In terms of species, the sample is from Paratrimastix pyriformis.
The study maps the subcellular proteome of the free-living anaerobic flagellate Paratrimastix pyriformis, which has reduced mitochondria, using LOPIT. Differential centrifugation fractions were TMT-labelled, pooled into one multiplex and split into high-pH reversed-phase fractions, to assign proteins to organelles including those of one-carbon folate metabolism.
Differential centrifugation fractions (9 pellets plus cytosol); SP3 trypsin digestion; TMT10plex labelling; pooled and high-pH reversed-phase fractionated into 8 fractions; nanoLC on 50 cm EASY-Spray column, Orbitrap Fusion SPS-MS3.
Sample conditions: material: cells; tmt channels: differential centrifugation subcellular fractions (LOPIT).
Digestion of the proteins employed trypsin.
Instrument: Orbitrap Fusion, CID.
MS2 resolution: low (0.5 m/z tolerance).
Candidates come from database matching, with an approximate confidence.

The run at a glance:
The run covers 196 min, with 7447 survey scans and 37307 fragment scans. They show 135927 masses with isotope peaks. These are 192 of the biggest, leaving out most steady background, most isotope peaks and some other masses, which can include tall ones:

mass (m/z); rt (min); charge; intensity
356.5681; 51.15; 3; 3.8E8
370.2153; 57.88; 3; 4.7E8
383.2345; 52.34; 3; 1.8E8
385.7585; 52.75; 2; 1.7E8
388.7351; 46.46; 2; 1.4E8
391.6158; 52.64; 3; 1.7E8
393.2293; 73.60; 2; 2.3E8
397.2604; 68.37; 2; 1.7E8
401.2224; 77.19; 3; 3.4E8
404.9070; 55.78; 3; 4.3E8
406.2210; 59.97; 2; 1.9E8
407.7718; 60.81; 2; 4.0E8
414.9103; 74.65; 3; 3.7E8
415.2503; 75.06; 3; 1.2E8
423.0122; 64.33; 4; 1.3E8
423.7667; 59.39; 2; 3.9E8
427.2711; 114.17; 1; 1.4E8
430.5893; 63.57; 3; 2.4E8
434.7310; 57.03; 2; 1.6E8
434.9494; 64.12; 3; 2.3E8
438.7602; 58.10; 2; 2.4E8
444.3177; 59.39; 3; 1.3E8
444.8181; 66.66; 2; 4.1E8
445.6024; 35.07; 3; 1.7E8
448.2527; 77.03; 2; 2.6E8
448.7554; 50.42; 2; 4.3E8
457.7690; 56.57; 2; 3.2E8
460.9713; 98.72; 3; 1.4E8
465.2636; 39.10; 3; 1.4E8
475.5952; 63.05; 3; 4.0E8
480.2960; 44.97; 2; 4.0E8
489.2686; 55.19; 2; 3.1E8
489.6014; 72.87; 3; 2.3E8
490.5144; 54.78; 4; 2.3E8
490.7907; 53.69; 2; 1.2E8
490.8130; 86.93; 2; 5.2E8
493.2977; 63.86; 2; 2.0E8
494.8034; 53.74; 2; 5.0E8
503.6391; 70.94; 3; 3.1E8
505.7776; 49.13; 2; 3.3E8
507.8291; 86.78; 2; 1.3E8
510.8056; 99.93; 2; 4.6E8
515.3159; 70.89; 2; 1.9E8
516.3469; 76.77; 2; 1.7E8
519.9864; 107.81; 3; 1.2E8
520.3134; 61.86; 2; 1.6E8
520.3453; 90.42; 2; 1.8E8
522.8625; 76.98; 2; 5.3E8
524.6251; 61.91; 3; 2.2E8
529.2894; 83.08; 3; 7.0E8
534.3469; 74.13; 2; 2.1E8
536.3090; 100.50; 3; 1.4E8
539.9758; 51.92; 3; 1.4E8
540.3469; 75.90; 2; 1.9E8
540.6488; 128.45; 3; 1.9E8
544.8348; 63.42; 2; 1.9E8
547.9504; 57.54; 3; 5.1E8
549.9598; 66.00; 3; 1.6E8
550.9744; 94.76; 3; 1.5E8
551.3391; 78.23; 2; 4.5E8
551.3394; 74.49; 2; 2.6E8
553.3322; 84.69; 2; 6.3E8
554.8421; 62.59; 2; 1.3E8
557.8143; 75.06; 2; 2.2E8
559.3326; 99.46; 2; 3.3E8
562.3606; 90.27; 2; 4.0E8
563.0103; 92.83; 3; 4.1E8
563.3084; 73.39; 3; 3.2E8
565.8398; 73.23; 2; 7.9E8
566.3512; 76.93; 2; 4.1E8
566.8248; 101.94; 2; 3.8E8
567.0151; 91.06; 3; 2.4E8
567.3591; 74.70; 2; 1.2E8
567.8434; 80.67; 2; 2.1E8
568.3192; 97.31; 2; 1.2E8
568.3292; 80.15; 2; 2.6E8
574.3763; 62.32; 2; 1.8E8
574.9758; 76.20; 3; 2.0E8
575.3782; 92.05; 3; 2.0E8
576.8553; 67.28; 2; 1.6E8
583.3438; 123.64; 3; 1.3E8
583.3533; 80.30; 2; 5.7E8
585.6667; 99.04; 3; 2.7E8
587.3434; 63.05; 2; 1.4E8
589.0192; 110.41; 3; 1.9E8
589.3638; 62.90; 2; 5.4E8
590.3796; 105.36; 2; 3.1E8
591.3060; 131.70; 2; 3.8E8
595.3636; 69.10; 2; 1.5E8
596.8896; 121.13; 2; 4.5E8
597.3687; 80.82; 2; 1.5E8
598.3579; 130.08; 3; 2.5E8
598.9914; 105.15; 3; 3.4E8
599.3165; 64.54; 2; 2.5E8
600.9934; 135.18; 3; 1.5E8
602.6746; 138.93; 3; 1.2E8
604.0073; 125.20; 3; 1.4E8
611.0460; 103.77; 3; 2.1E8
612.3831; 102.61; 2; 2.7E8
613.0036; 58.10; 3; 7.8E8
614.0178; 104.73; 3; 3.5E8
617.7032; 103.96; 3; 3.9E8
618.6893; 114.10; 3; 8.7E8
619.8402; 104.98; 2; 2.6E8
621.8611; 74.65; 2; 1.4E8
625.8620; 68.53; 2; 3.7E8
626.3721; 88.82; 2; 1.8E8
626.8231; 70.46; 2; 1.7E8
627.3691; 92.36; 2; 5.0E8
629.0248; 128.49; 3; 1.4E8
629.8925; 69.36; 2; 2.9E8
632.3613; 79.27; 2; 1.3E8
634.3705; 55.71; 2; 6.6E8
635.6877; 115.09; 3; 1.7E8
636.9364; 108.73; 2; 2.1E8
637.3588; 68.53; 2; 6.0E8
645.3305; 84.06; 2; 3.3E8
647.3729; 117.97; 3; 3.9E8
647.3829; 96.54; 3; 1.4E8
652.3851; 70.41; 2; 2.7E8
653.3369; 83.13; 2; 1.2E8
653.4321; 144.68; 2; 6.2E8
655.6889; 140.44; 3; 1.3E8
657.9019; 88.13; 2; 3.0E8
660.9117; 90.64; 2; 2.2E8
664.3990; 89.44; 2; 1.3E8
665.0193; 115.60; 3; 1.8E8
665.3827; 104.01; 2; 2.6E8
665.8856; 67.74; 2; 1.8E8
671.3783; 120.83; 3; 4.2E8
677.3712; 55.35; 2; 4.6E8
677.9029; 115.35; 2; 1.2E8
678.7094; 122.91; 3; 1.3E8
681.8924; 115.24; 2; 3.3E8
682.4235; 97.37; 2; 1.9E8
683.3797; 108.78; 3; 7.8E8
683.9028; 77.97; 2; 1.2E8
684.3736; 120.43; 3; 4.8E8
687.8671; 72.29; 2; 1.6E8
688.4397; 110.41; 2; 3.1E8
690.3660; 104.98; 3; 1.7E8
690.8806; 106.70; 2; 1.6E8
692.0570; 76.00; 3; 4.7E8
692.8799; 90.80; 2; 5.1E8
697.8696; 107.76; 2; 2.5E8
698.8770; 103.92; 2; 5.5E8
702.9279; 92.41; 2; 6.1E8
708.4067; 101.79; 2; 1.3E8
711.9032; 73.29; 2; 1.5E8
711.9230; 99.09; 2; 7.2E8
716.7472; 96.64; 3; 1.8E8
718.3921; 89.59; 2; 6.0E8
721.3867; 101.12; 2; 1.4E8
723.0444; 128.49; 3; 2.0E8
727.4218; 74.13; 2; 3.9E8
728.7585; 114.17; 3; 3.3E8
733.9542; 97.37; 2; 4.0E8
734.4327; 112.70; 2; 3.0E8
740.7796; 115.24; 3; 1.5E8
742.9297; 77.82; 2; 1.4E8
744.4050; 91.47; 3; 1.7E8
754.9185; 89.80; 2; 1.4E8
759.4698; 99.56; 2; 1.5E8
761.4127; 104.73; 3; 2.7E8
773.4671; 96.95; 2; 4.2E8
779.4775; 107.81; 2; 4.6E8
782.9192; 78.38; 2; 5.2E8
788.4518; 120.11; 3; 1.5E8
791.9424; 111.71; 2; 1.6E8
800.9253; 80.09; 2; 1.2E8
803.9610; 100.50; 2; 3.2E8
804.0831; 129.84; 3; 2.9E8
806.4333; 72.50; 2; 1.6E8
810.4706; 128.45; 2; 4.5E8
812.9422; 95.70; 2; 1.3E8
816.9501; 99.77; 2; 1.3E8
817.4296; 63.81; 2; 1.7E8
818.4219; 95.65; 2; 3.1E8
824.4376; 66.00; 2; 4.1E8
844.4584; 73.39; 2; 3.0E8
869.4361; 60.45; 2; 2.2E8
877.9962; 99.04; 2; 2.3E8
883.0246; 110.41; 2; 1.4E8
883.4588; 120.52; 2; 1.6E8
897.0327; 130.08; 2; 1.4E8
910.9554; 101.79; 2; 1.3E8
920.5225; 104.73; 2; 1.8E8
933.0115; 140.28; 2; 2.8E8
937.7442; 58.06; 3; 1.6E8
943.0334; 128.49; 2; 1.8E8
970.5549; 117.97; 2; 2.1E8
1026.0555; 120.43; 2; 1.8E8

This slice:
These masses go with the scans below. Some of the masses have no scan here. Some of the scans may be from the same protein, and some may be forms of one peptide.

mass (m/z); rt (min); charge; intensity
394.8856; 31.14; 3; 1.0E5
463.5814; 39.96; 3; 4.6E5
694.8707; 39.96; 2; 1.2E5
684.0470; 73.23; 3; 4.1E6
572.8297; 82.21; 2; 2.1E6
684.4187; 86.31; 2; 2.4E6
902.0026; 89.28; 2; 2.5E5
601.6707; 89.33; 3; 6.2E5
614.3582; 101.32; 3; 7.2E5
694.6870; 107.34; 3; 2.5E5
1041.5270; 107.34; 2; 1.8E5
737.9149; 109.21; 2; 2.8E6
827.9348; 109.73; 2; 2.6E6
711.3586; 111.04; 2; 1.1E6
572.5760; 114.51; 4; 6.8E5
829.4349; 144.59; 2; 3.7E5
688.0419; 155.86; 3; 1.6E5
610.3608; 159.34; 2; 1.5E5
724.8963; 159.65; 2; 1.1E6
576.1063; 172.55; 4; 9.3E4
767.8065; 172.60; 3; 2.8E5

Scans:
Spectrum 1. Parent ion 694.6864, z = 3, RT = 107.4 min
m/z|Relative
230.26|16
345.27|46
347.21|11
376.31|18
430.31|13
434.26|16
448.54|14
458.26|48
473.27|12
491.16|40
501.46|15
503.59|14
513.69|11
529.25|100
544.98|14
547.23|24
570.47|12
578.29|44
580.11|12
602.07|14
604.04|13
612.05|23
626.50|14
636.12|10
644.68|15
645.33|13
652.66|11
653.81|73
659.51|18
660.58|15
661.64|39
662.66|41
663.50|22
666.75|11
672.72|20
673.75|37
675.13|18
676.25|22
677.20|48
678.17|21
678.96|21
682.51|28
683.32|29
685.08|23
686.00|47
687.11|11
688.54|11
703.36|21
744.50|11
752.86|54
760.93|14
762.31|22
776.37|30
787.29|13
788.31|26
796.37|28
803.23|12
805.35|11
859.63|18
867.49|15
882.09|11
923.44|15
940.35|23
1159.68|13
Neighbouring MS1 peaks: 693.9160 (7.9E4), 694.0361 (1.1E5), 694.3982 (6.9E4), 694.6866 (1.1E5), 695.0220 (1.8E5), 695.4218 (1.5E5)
Peak identities: 347.21: y3; 434.26: y4; 491.16: y5; 578.29: y6; 677.20: y7; 776.37: y8; 923.44: y9; 762.31: b5; 1159.68: b9; 580.11: b9++; 653.81: b10++; 703.36: b11++; 752.86: b12++; 796.37: b13++; 859.63: b6 or b15-H2O++; 678.17: y7 isotope
Peptide call: [TMT6plex]-AVQFSPDGQFVVSGSGDR - 0.99

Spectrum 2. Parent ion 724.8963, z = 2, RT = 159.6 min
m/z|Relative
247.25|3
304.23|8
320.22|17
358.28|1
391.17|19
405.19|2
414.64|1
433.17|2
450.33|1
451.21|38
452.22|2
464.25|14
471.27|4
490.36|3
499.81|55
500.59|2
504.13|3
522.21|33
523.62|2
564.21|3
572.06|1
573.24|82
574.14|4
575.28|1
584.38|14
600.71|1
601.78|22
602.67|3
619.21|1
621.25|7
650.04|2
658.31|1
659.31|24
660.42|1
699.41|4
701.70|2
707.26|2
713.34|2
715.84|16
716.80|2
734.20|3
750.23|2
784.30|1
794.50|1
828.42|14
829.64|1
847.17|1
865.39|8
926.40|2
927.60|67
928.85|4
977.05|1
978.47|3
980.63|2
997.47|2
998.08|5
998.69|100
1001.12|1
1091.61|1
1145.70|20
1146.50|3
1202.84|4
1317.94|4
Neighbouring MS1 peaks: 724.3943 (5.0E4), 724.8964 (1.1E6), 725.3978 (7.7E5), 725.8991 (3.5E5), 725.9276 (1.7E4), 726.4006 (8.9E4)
Peak identities: 247.25: y2; 304.23: y3; 451.21: y4; 522.21: y5; 621.25: y6; 865.39: y8; 978.47: y9; 471.27: b2; 584.38: b3; 699.41: b4; 828.42: b5; 927.60: b6; 998.69: b7; 1145.70: b8; 1202.84: b9; 433.17: y4-H2O; 504.13: y5-H2O; 980.63: b7-H2O; 715.84: prec-H2O++; 452.22: y4 isotope; 1146.50: b8 isotope
Peptide call: [TMT6plex]-QIIDEVAFGDL - 0.99

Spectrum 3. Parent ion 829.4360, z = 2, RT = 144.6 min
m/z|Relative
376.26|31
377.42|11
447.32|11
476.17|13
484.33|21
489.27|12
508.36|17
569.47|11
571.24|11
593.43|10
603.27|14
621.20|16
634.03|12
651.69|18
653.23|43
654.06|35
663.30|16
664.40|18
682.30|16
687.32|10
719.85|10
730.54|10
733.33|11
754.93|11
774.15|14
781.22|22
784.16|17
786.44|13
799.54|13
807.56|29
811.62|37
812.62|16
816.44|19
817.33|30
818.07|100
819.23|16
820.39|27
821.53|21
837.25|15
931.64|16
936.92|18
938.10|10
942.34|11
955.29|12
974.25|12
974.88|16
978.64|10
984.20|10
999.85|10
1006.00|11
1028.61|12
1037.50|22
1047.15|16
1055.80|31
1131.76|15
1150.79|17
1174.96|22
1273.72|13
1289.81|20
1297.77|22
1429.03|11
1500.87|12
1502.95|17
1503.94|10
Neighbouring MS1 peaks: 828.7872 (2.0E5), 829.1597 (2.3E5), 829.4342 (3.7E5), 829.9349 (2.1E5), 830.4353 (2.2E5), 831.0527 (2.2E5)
Peak identities: 1037.50: y9; 1150.79: y10; 1297.77: y11; 508.36: b2; 1131.76: b7; 1289.81: b9; 593.43: a3; 820.39: prec-H2O++
Peptide call: [TMT6plex]-MFISEFFGTPPR - 0.99

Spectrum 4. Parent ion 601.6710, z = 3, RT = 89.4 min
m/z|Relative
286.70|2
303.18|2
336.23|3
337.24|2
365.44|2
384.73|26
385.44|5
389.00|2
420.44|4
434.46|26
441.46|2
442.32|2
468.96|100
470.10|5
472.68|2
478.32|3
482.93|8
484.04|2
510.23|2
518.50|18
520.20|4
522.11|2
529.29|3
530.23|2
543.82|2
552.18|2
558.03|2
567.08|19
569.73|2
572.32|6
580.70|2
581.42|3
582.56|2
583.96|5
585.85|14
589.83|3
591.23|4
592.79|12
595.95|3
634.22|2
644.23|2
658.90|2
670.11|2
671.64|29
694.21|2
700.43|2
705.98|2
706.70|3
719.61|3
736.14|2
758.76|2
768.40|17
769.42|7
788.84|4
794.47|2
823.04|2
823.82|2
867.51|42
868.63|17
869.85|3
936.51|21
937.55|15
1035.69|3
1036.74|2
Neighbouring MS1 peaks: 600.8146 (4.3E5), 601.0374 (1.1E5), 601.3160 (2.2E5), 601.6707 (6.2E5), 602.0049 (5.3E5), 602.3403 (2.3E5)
Peak identities: 768.40: y7; 420.44: y8++; 936.51: y9; 468.96: y9++; 529.29: b3; 867.51: b7; 434.46: b7++; 482.93: b8++; 572.32: a4; 384.73: y7++ or b6++; 518.50: b9++ or y10++; 567.08: b10++ or y11++; 769.42: y7 isotope; 868.63: b7 isotope; 937.55: y9 isotope
Peptide call: [TMT6plex]-DALAAPVPAPAPAEQR - 0.99

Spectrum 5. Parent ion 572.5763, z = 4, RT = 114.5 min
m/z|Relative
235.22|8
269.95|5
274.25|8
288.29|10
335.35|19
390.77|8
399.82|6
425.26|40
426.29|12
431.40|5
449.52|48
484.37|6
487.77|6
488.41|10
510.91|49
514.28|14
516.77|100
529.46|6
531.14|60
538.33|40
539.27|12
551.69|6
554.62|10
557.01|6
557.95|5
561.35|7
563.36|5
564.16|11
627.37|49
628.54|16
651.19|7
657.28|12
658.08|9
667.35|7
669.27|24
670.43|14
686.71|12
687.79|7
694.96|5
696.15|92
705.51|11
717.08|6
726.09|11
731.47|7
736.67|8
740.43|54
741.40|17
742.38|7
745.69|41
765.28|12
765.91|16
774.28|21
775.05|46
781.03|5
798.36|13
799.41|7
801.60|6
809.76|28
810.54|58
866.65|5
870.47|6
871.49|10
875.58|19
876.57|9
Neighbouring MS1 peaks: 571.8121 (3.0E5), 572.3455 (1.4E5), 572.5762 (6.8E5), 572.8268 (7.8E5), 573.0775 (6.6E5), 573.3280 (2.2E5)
Peak identities: 288.29: y2; 425.26: y3; 538.33: y4; 669.27: y5; 335.35: y5++; 798.36: y6; 449.52: y7++; 657.28: y11++; 726.09: y12++; 774.28: y13++; 516.77: y13+++; 514.28: b3; 627.37: b4; 740.43: b5; 487.77: b7++; 696.15: b11++; 745.69: b12++; 875.58: b14++; 426.29: y3 isotope; 539.27: y4 isotope; 628.54: b4 isotope; 670.43: y5 isotope; 741.40: b5 isotope; 799.41: y6 isotope
Peptide call: [TMT6plex]-NGLLLPHTVTDVEMLHLR - 0.99

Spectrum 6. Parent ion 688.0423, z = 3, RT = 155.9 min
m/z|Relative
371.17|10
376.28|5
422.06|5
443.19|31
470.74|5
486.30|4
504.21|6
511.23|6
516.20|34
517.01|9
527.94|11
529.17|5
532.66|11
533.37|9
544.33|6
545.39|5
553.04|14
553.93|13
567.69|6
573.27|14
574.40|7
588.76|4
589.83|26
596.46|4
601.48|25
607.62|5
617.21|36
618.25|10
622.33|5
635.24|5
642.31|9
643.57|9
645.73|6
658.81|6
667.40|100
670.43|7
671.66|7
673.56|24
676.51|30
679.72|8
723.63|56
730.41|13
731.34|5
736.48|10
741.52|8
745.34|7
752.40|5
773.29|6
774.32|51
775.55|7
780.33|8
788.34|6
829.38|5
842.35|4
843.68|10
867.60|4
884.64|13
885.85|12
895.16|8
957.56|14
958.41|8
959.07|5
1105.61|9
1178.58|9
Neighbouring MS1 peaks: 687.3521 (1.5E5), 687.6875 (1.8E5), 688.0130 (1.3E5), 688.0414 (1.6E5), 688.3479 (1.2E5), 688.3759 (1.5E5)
Peak identities: 516.20: y4; 617.21: y5; 730.41: y6; 1105.61: y9; 867.60: y15++; 642.31: b4; 741.52: b5; 957.56: b7; 527.94: b8++; 601.48: b9++; 723.63: b11++; 774.32: b12++; 511.23: b3-H2O; 517.01: y4 isotope; 618.25: y5 isotope; 731.34: y6 isotope; 958.41: b7 isotope
Peptide call: [TMT6plex]-VSILVTDPFMLTPEDR - 0.99

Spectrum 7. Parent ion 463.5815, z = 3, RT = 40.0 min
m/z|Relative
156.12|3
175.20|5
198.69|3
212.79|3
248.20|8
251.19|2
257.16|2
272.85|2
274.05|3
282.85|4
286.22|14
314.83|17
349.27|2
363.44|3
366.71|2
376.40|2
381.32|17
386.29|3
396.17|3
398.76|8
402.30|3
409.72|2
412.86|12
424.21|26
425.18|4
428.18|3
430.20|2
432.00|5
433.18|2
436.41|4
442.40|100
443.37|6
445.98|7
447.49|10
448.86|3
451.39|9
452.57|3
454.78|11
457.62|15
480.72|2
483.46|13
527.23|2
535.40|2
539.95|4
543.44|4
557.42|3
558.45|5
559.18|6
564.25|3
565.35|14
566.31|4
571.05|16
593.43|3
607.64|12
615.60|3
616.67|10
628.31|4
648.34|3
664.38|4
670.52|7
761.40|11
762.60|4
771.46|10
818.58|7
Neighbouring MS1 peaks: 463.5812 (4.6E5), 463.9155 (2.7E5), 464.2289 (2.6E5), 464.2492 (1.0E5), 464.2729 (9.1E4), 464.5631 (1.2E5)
Peak identities: 175.20: y1; 402.30: y3; 565.35: y4; 664.38: y5; 761.40: y6; 381.32: y6++; 409.72: y7++; 483.46: y8++; 424.21: b2; 571.05: b3; 286.22: b3++; 628.31: b4; 314.83: b4++; 412.86: b6++; 607.64: b9++; 457.62: prec-H2O+++; 425.18: b2 isotope; 566.31: y4 isotope; 762.60: y6 isotope
Peptide call: [TMT6plex]-GHM[Oxidation]GPVYQVR - 0.99

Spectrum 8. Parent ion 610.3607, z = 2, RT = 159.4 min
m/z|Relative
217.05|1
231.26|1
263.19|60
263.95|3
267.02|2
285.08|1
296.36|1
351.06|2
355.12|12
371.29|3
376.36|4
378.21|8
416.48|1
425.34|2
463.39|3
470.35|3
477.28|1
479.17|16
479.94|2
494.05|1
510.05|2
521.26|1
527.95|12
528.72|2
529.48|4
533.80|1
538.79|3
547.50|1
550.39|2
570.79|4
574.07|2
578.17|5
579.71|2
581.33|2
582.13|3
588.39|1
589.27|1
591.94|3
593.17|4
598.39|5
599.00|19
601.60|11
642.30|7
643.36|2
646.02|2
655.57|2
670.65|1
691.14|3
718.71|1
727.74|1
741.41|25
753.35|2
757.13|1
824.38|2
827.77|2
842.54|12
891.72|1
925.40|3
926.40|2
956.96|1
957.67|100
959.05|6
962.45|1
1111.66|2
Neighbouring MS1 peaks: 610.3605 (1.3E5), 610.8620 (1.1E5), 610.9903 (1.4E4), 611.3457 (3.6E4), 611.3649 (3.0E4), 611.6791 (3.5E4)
Relative to scan 6, this peptide measures about 842.40 Da lighter. Recurring here: that scan's b4, b5 and b7. Shifted by that mass: that scan's y9 to 263.19 (y2 here).
Peak identities: 263.19: y2; 378.21: y3; 479.17: y4; 578.17: y5; 691.14: y6; 529.48: b3; 642.30: b4; 741.41: b5; 842.54: b6; 957.67: b7; 601.60: prec-H2O++; 643.36: b4 isotope
Peptide call: [TMT6plex]-VSILVTDPF - 0.99

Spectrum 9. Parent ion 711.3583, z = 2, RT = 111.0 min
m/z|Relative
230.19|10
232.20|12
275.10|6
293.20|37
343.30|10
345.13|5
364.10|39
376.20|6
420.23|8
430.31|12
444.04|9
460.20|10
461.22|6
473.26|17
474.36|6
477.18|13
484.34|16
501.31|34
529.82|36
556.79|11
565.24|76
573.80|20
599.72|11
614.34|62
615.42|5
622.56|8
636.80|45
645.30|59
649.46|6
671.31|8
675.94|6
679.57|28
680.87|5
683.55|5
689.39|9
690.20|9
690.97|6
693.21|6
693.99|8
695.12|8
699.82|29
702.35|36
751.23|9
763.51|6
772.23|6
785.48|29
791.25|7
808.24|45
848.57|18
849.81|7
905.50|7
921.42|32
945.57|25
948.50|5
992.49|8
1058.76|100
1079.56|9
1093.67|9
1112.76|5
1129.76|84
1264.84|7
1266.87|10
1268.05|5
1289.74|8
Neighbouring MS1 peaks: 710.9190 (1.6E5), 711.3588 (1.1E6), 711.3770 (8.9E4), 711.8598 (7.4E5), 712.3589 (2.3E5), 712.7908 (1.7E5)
Peak identities: 293.20: y2; 364.10: y3; 477.18: y4; 751.23: y6; 808.24: y7; 921.42: y8; 992.49: y9; 1079.56: y10; 343.30: b1; 430.31: b2; 501.31: b3; 614.34: b4; 671.31: b5; 785.48: b6; 945.57: b7; 1058.76: b8; 1129.76: b9; 1289.74: b10; 275.10: y2-H2O; 460.20: y4-NH3; 791.25: y7-NH3; 1112.76: b9-NH3; 473.26: a3; 702.35: prec-H2O++; 615.42: b4 isotope
Peptide call: [TMT6plex]-LSALGNC[Carbamidomethyl]IAC[Carbamidomethyl]N - 0.99

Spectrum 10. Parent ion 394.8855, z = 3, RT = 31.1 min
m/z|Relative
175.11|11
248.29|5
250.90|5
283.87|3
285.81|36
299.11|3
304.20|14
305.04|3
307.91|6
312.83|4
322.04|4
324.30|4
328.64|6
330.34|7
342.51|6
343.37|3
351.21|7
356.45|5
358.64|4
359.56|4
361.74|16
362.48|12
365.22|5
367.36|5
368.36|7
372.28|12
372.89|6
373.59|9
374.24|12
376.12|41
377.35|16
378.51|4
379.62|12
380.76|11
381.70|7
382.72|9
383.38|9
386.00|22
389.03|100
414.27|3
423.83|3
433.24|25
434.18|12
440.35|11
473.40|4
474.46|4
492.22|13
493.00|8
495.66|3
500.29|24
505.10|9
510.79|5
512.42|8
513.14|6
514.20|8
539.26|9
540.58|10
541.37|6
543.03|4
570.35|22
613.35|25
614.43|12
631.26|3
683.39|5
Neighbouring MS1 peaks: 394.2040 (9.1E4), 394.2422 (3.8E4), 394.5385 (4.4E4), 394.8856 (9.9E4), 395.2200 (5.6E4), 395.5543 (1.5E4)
Peak identities: 175.11: y1; 304.20: y2; 433.24: y3; 570.35: y4; 285.81: y4++; 683.39: y5; 372.28: b2; 500.29: b3; 613.35: b4; 376.12: b5++; 440.35: b6++; 505.10: b7++; 389.03: prec-H2O+++; 614.43: b4 isotope
Peptide call: [TMT6plex]-AAQLHEER - 0.95

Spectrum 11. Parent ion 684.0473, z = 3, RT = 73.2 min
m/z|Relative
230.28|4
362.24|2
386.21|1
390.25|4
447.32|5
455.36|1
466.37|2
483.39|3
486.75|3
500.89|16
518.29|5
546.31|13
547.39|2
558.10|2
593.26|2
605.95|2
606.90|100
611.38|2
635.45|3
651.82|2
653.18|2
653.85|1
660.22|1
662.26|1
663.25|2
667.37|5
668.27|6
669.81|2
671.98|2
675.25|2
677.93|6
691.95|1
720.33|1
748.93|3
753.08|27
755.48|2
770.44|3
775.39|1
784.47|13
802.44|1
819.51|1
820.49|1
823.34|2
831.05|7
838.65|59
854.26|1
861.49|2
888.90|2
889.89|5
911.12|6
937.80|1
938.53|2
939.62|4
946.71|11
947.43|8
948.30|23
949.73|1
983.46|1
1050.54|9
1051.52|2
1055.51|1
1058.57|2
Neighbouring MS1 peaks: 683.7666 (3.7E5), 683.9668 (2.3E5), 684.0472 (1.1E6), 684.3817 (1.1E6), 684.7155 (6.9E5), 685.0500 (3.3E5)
Peak identities: 483.39: y5; 668.27: y8; 838.65: y10; 1050.54: y12; 753.08: y14++; 831.05: y16++; 390.25: b1; 447.32: b2; 546.31: b3; 500.89: b5++; 606.90: b7++; 635.45: b8++; 748.93: b11++; 784.47: b12++; 861.49: b14++; 938.53: b16++; 466.37: y5-NH3; 518.29: a3; 547.39: b3 isotope; 1051.52: y12 isotope
Peptide call: [TMT6plex]-C[Carbamidomethyl]GVPK[TMT6plex]PDGLGGAPGGPR - 0.99

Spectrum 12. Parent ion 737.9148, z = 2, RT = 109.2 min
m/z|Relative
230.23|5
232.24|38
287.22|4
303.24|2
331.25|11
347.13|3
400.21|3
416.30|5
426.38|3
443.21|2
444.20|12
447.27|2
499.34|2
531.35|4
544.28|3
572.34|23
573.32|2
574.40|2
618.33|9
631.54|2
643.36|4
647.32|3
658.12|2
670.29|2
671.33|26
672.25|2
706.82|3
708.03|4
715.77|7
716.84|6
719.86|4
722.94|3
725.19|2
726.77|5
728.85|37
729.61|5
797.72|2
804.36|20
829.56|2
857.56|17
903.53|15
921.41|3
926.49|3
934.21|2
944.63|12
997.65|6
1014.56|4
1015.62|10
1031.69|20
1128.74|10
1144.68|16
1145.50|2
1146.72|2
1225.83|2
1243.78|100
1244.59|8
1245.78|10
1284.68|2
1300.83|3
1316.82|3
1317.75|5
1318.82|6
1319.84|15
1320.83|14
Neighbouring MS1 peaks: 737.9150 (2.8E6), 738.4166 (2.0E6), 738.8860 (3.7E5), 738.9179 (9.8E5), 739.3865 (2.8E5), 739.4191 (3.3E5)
Peak identities: 232.24: y2; 347.13: y3; 531.35: y5; 618.33: y6; 804.36: y7; 903.53: y8; 1031.69: y9; 1144.68: y10; 331.25: b1; 444.20: b2; 572.34: b3; 671.33: b4; 857.56: b5; 944.63: b6; 1015.62: b7; 1128.74: b8; 1243.78: b9; 1300.83: b10; 1014.56: y9-NH3; 426.38: b2-H2O; 926.49: b6-H2O; 997.65: b7-H2O; 1225.83: b9-H2O; 303.24: a1; 416.30: a2; 829.56: a5; 728.85: prec-H2O++; 573.32: b3 isotope; 672.25: b4 isotope; 1145.50: y10 isotope; 1244.59: b9 isotope
Peptide call: [TMT6plex]-TIQVWSAIDGR - 0.99

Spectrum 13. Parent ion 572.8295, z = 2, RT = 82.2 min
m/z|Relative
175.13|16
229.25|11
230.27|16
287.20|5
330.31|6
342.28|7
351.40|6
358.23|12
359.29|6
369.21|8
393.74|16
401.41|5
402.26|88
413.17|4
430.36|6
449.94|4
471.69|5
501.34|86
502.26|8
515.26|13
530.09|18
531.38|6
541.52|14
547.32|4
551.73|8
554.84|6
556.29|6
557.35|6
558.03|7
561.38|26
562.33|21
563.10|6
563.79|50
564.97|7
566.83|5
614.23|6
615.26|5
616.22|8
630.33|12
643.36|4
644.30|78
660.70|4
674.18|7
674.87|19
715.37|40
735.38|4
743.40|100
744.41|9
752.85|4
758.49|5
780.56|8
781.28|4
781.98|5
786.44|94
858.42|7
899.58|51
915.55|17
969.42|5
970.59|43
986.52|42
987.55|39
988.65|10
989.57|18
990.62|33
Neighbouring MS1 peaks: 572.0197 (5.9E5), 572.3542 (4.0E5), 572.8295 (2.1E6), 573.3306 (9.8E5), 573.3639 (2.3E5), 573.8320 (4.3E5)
Peak identities: 175.13: y1; 359.29: y3; 430.36: y4; 501.34: y5; 630.33: y6; 743.40: y7; 858.42: y8; 287.20: b1; 402.26: b2; 515.26: b3; 644.30: b4; 715.37: b5; 786.44: b6; 899.58: b7; 970.59: b8; 342.28: y3-NH3; 413.17: y4-NH3; 758.49: a6; 563.79: prec-H2O++; 502.26: y5 isotope; 744.41: y7 isotope
Peptide call: [TMT6plex]-GDLEAALAR - 0.99

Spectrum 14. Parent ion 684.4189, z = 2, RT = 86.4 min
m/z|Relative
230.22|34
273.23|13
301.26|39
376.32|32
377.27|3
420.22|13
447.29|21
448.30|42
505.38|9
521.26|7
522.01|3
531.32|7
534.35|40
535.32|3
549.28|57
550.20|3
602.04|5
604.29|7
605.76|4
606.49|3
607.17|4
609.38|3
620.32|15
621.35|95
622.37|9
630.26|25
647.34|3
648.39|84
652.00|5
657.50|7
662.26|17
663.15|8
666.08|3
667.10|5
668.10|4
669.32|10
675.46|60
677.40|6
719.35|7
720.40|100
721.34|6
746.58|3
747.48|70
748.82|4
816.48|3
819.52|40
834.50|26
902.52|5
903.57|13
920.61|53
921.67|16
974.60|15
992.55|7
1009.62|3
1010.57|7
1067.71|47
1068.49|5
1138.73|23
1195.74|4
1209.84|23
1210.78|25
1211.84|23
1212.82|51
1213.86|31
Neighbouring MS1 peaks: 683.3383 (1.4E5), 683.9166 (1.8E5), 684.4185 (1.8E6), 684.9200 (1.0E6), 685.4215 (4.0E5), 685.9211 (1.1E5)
Peak identities: 376.32: y1; 447.29: y2; 534.35: y3; 621.35: y4; 720.40: y5; 819.52: y6; 920.61: y7; 1067.71: y8; 301.26: b1; 448.30: b2; 549.28: b3; 648.39: b4; 747.48: b5; 834.50: b6; 992.55: b8; 604.29: y4-NH3; 902.52: y7-H2O; 531.32: b3-H2O; 630.26: b4-H2O; 816.48: b6-H2O; 974.60: b8-H2O; 273.23: a1; 420.22: a2; 521.26: a3; 620.32: a4; 903.57: b7-H2O or y7-NH3; 675.46: prec-H2O++; 377.27: y1 isotope; 535.32: y3 isotope; 550.20: b3 isotope; 622.37: y4 isotope; 721.34: y5 isotope; 921.67: y7 isotope
Peptide call: [TMT6plex]-AFTVVSSAK[TMT6plex] - 0.99

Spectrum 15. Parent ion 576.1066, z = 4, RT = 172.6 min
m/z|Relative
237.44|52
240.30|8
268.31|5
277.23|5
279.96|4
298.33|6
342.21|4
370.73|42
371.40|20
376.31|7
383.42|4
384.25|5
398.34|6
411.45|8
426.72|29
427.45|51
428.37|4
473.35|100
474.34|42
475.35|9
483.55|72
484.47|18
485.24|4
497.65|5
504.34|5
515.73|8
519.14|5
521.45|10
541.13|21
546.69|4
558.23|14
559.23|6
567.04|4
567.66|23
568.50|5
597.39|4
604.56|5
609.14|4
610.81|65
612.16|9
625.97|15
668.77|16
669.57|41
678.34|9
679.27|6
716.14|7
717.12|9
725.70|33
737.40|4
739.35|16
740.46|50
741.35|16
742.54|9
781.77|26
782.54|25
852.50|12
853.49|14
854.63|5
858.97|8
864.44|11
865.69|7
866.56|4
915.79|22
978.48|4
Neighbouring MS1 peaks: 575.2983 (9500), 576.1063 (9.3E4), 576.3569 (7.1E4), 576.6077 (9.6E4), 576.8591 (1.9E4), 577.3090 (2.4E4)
Peak identities: 376.31: y1; 473.35: y2; 237.44: y2++; 740.46: y5; 370.73: y5++; 853.49: y6; 427.45: y6++; 725.70: y12++; 398.34: b2; 739.35: b5; 852.50: b6; 858.97: b15++; 668.77: y11++ or b11++; 781.77: b13++ or y13++; 474.34: y2 isotope; 741.35: y5 isotope; 854.63: y6 isotope
Peptide call: [TMT6plex]-PAPMLLLDAPSILPGLPK[TMT6plex] - 0.99

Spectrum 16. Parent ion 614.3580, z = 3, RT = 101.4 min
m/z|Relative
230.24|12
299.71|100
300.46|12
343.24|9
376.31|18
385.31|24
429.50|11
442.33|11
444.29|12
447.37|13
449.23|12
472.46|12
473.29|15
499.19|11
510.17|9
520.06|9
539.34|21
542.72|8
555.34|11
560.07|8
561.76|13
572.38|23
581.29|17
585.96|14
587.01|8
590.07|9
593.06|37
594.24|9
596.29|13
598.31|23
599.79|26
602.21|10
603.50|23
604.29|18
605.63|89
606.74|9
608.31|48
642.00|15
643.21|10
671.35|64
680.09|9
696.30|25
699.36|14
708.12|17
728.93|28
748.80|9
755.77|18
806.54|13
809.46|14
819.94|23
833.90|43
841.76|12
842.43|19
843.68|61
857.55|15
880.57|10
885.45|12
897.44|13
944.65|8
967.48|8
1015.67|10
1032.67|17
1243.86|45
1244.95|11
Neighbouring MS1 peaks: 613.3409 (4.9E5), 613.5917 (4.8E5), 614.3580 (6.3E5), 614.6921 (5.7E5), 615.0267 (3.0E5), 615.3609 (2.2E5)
Relative to scan 12, the neutral mass is about 366.24 Da heavier. Recurring here: scan 12's b2, b3, b4, b5, b6, b7 and b9. Moved by the same mass: that scan's y2 to 598.31 (y5 here), y5 to 897.44 (y8 here).
Peak identities: 385.31: y3; 598.31: y5; 299.71: y5++; 897.44: y8; 449.23: y8++; 585.96: y10++; 699.36: y12++; 444.29: b2; 572.38: b3; 671.35: b4; 857.55: b5; 944.65: b6; 1015.67: b7; 1243.86: b9; 728.93: b11++; 833.90: b13++; 555.34: b3-NH3; 642.00: b10-H2O++; 608.31: prec-H2O+++; 1244.95: b9 isotope
Peptide call: [TMT6plex]-TIQVWSAIDGRPIR - 0.99

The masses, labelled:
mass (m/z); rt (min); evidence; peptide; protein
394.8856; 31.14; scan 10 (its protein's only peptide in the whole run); [TMT6plex]-AAQLHEER; Endoplasmic reticulum junction formation protein lunapark (A0ABQ8UP73) (rests on one peptide)
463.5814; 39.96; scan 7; [TMT6plex]-GHM[Oxidation]GPVYQVR; Notchless protein (A0ABQ8UX47)
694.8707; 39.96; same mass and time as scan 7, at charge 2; [TMT6plex]-GHM[Oxidation]GPVYQVR; Notchless protein (A0ABQ8UX47)
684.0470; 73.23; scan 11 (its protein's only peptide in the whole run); [TMT6plex]-C[Carbamidomethyl]GVPK[TMT6plex]PDGLGGAPGGPR; Transcription initiation factor TFIID subunit 15 (A0ABQ8ULV8) (rests on one peptide)
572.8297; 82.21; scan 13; [TMT6plex]-GDLEAALAR; alpha-1,6-mannosyl-glycoprotein 6-beta-N-acetylglucosaminyltransferase (A0ABQ8UUD4)
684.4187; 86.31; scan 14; [TMT6plex]-AFTVVSSAK[TMT6plex]; WASH complex subunit 1 (A0ABQ8UQK8)
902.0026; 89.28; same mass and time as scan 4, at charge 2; [TMT6plex]-DALAAPVPAPAPAEQR; Notchless protein (A0ABQ8UX47)
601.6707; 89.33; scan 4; [TMT6plex]-DALAAPVPAPAPAEQR; Notchless protein (A0ABQ8UX47)
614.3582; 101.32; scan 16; [TMT6plex]-TIQVWSAIDGRPIR; Notchless protein (A0ABQ8UX47)
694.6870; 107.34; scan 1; [TMT6plex]-AVQFSPDGQFVVSGSGDR; Notchless protein (A0ABQ8UX47)
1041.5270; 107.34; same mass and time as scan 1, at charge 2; [TMT6plex]-AVQFSPDGQFVVSGSGDR; Notchless protein (A0ABQ8UX47)
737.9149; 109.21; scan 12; [TMT6plex]-TIQVWSAIDGR; Notchless protein (A0ABQ8UX47)
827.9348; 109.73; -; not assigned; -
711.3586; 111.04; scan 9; [TMT6plex]-LSALGNC[Carbamidomethyl]IAC[Carbamidomethyl]N; EIF6
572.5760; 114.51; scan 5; [TMT6plex]-NGLLLPHTVTDVEMLHLR; EIF6
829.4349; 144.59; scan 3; [TMT6plex]-MFISEFFGTPPR; alpha-1,6-mannosyl-glycoprotein 6-beta-N-acetylglucosaminyltransferase (A0ABQ8UUD4)
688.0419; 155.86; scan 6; [TMT6plex]-VSILVTDPFMLTPEDR; alpha-1,6-mannosyl-glycoprotein 6-beta-N-acetylglucosaminyltransferase (A0ABQ8UUD4)
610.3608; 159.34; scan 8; [TMT6plex]-VSILVTDPF; alpha-1,6-mannosyl-glycoprotein 6-beta-N-acetylglucosaminyltransferase (A0ABQ8UUD4)
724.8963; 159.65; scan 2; [TMT6plex]-QIIDEVAFGDL; alpha-1,6-mannosyl-glycoprotein 6-beta-N-acetylglucosaminyltransferase (A0ABQ8UUD4)
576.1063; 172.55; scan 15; [TMT6plex]-PAPMLLLDAPSILPGLPK[TMT6plex]; WASH complex subunit 1 (A0ABQ8UQK8)
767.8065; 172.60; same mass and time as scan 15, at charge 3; [TMT6plex]-PAPMLLLDAPSILPGLPK[TMT6plex]; WASH complex subunit 1 (A0ABQ8UQK8)

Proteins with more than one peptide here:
- Scans 1, 4, 7, 12 and 16: 5 peptides of Notchless protein (PAPYR_284, A0ABQ8UX47). These scans cover residues 127-144, 277-290, 407-416 and 947-962 of its 1087 residues.
- Scans 2, 3, 6, 8 and 13: 5 peptides of alpha-1,6-mannosyl-glycoprotein 6-beta-N-acetylglucosaminyltransferase (PAPYR_1100, A0ABQ8UUD4). These scans cover residues 45-53, 72-87, 140-151 and 453-463 of its 463 residues.
- Scans 5 and 9: 2 peptides of Eukaryotic translation initiation factor 6 (EIF6, A0ABQ8UQ46). These scans cover residues 67-84 and 100-110 of its 243 residues.
- Scans 14 and 15: 2 peptides of WASH complex subunit 1 (PAPYR_2012, A0ABQ8UQK8). These scans cover residues 72-80 and 240-257 of its 598 residues.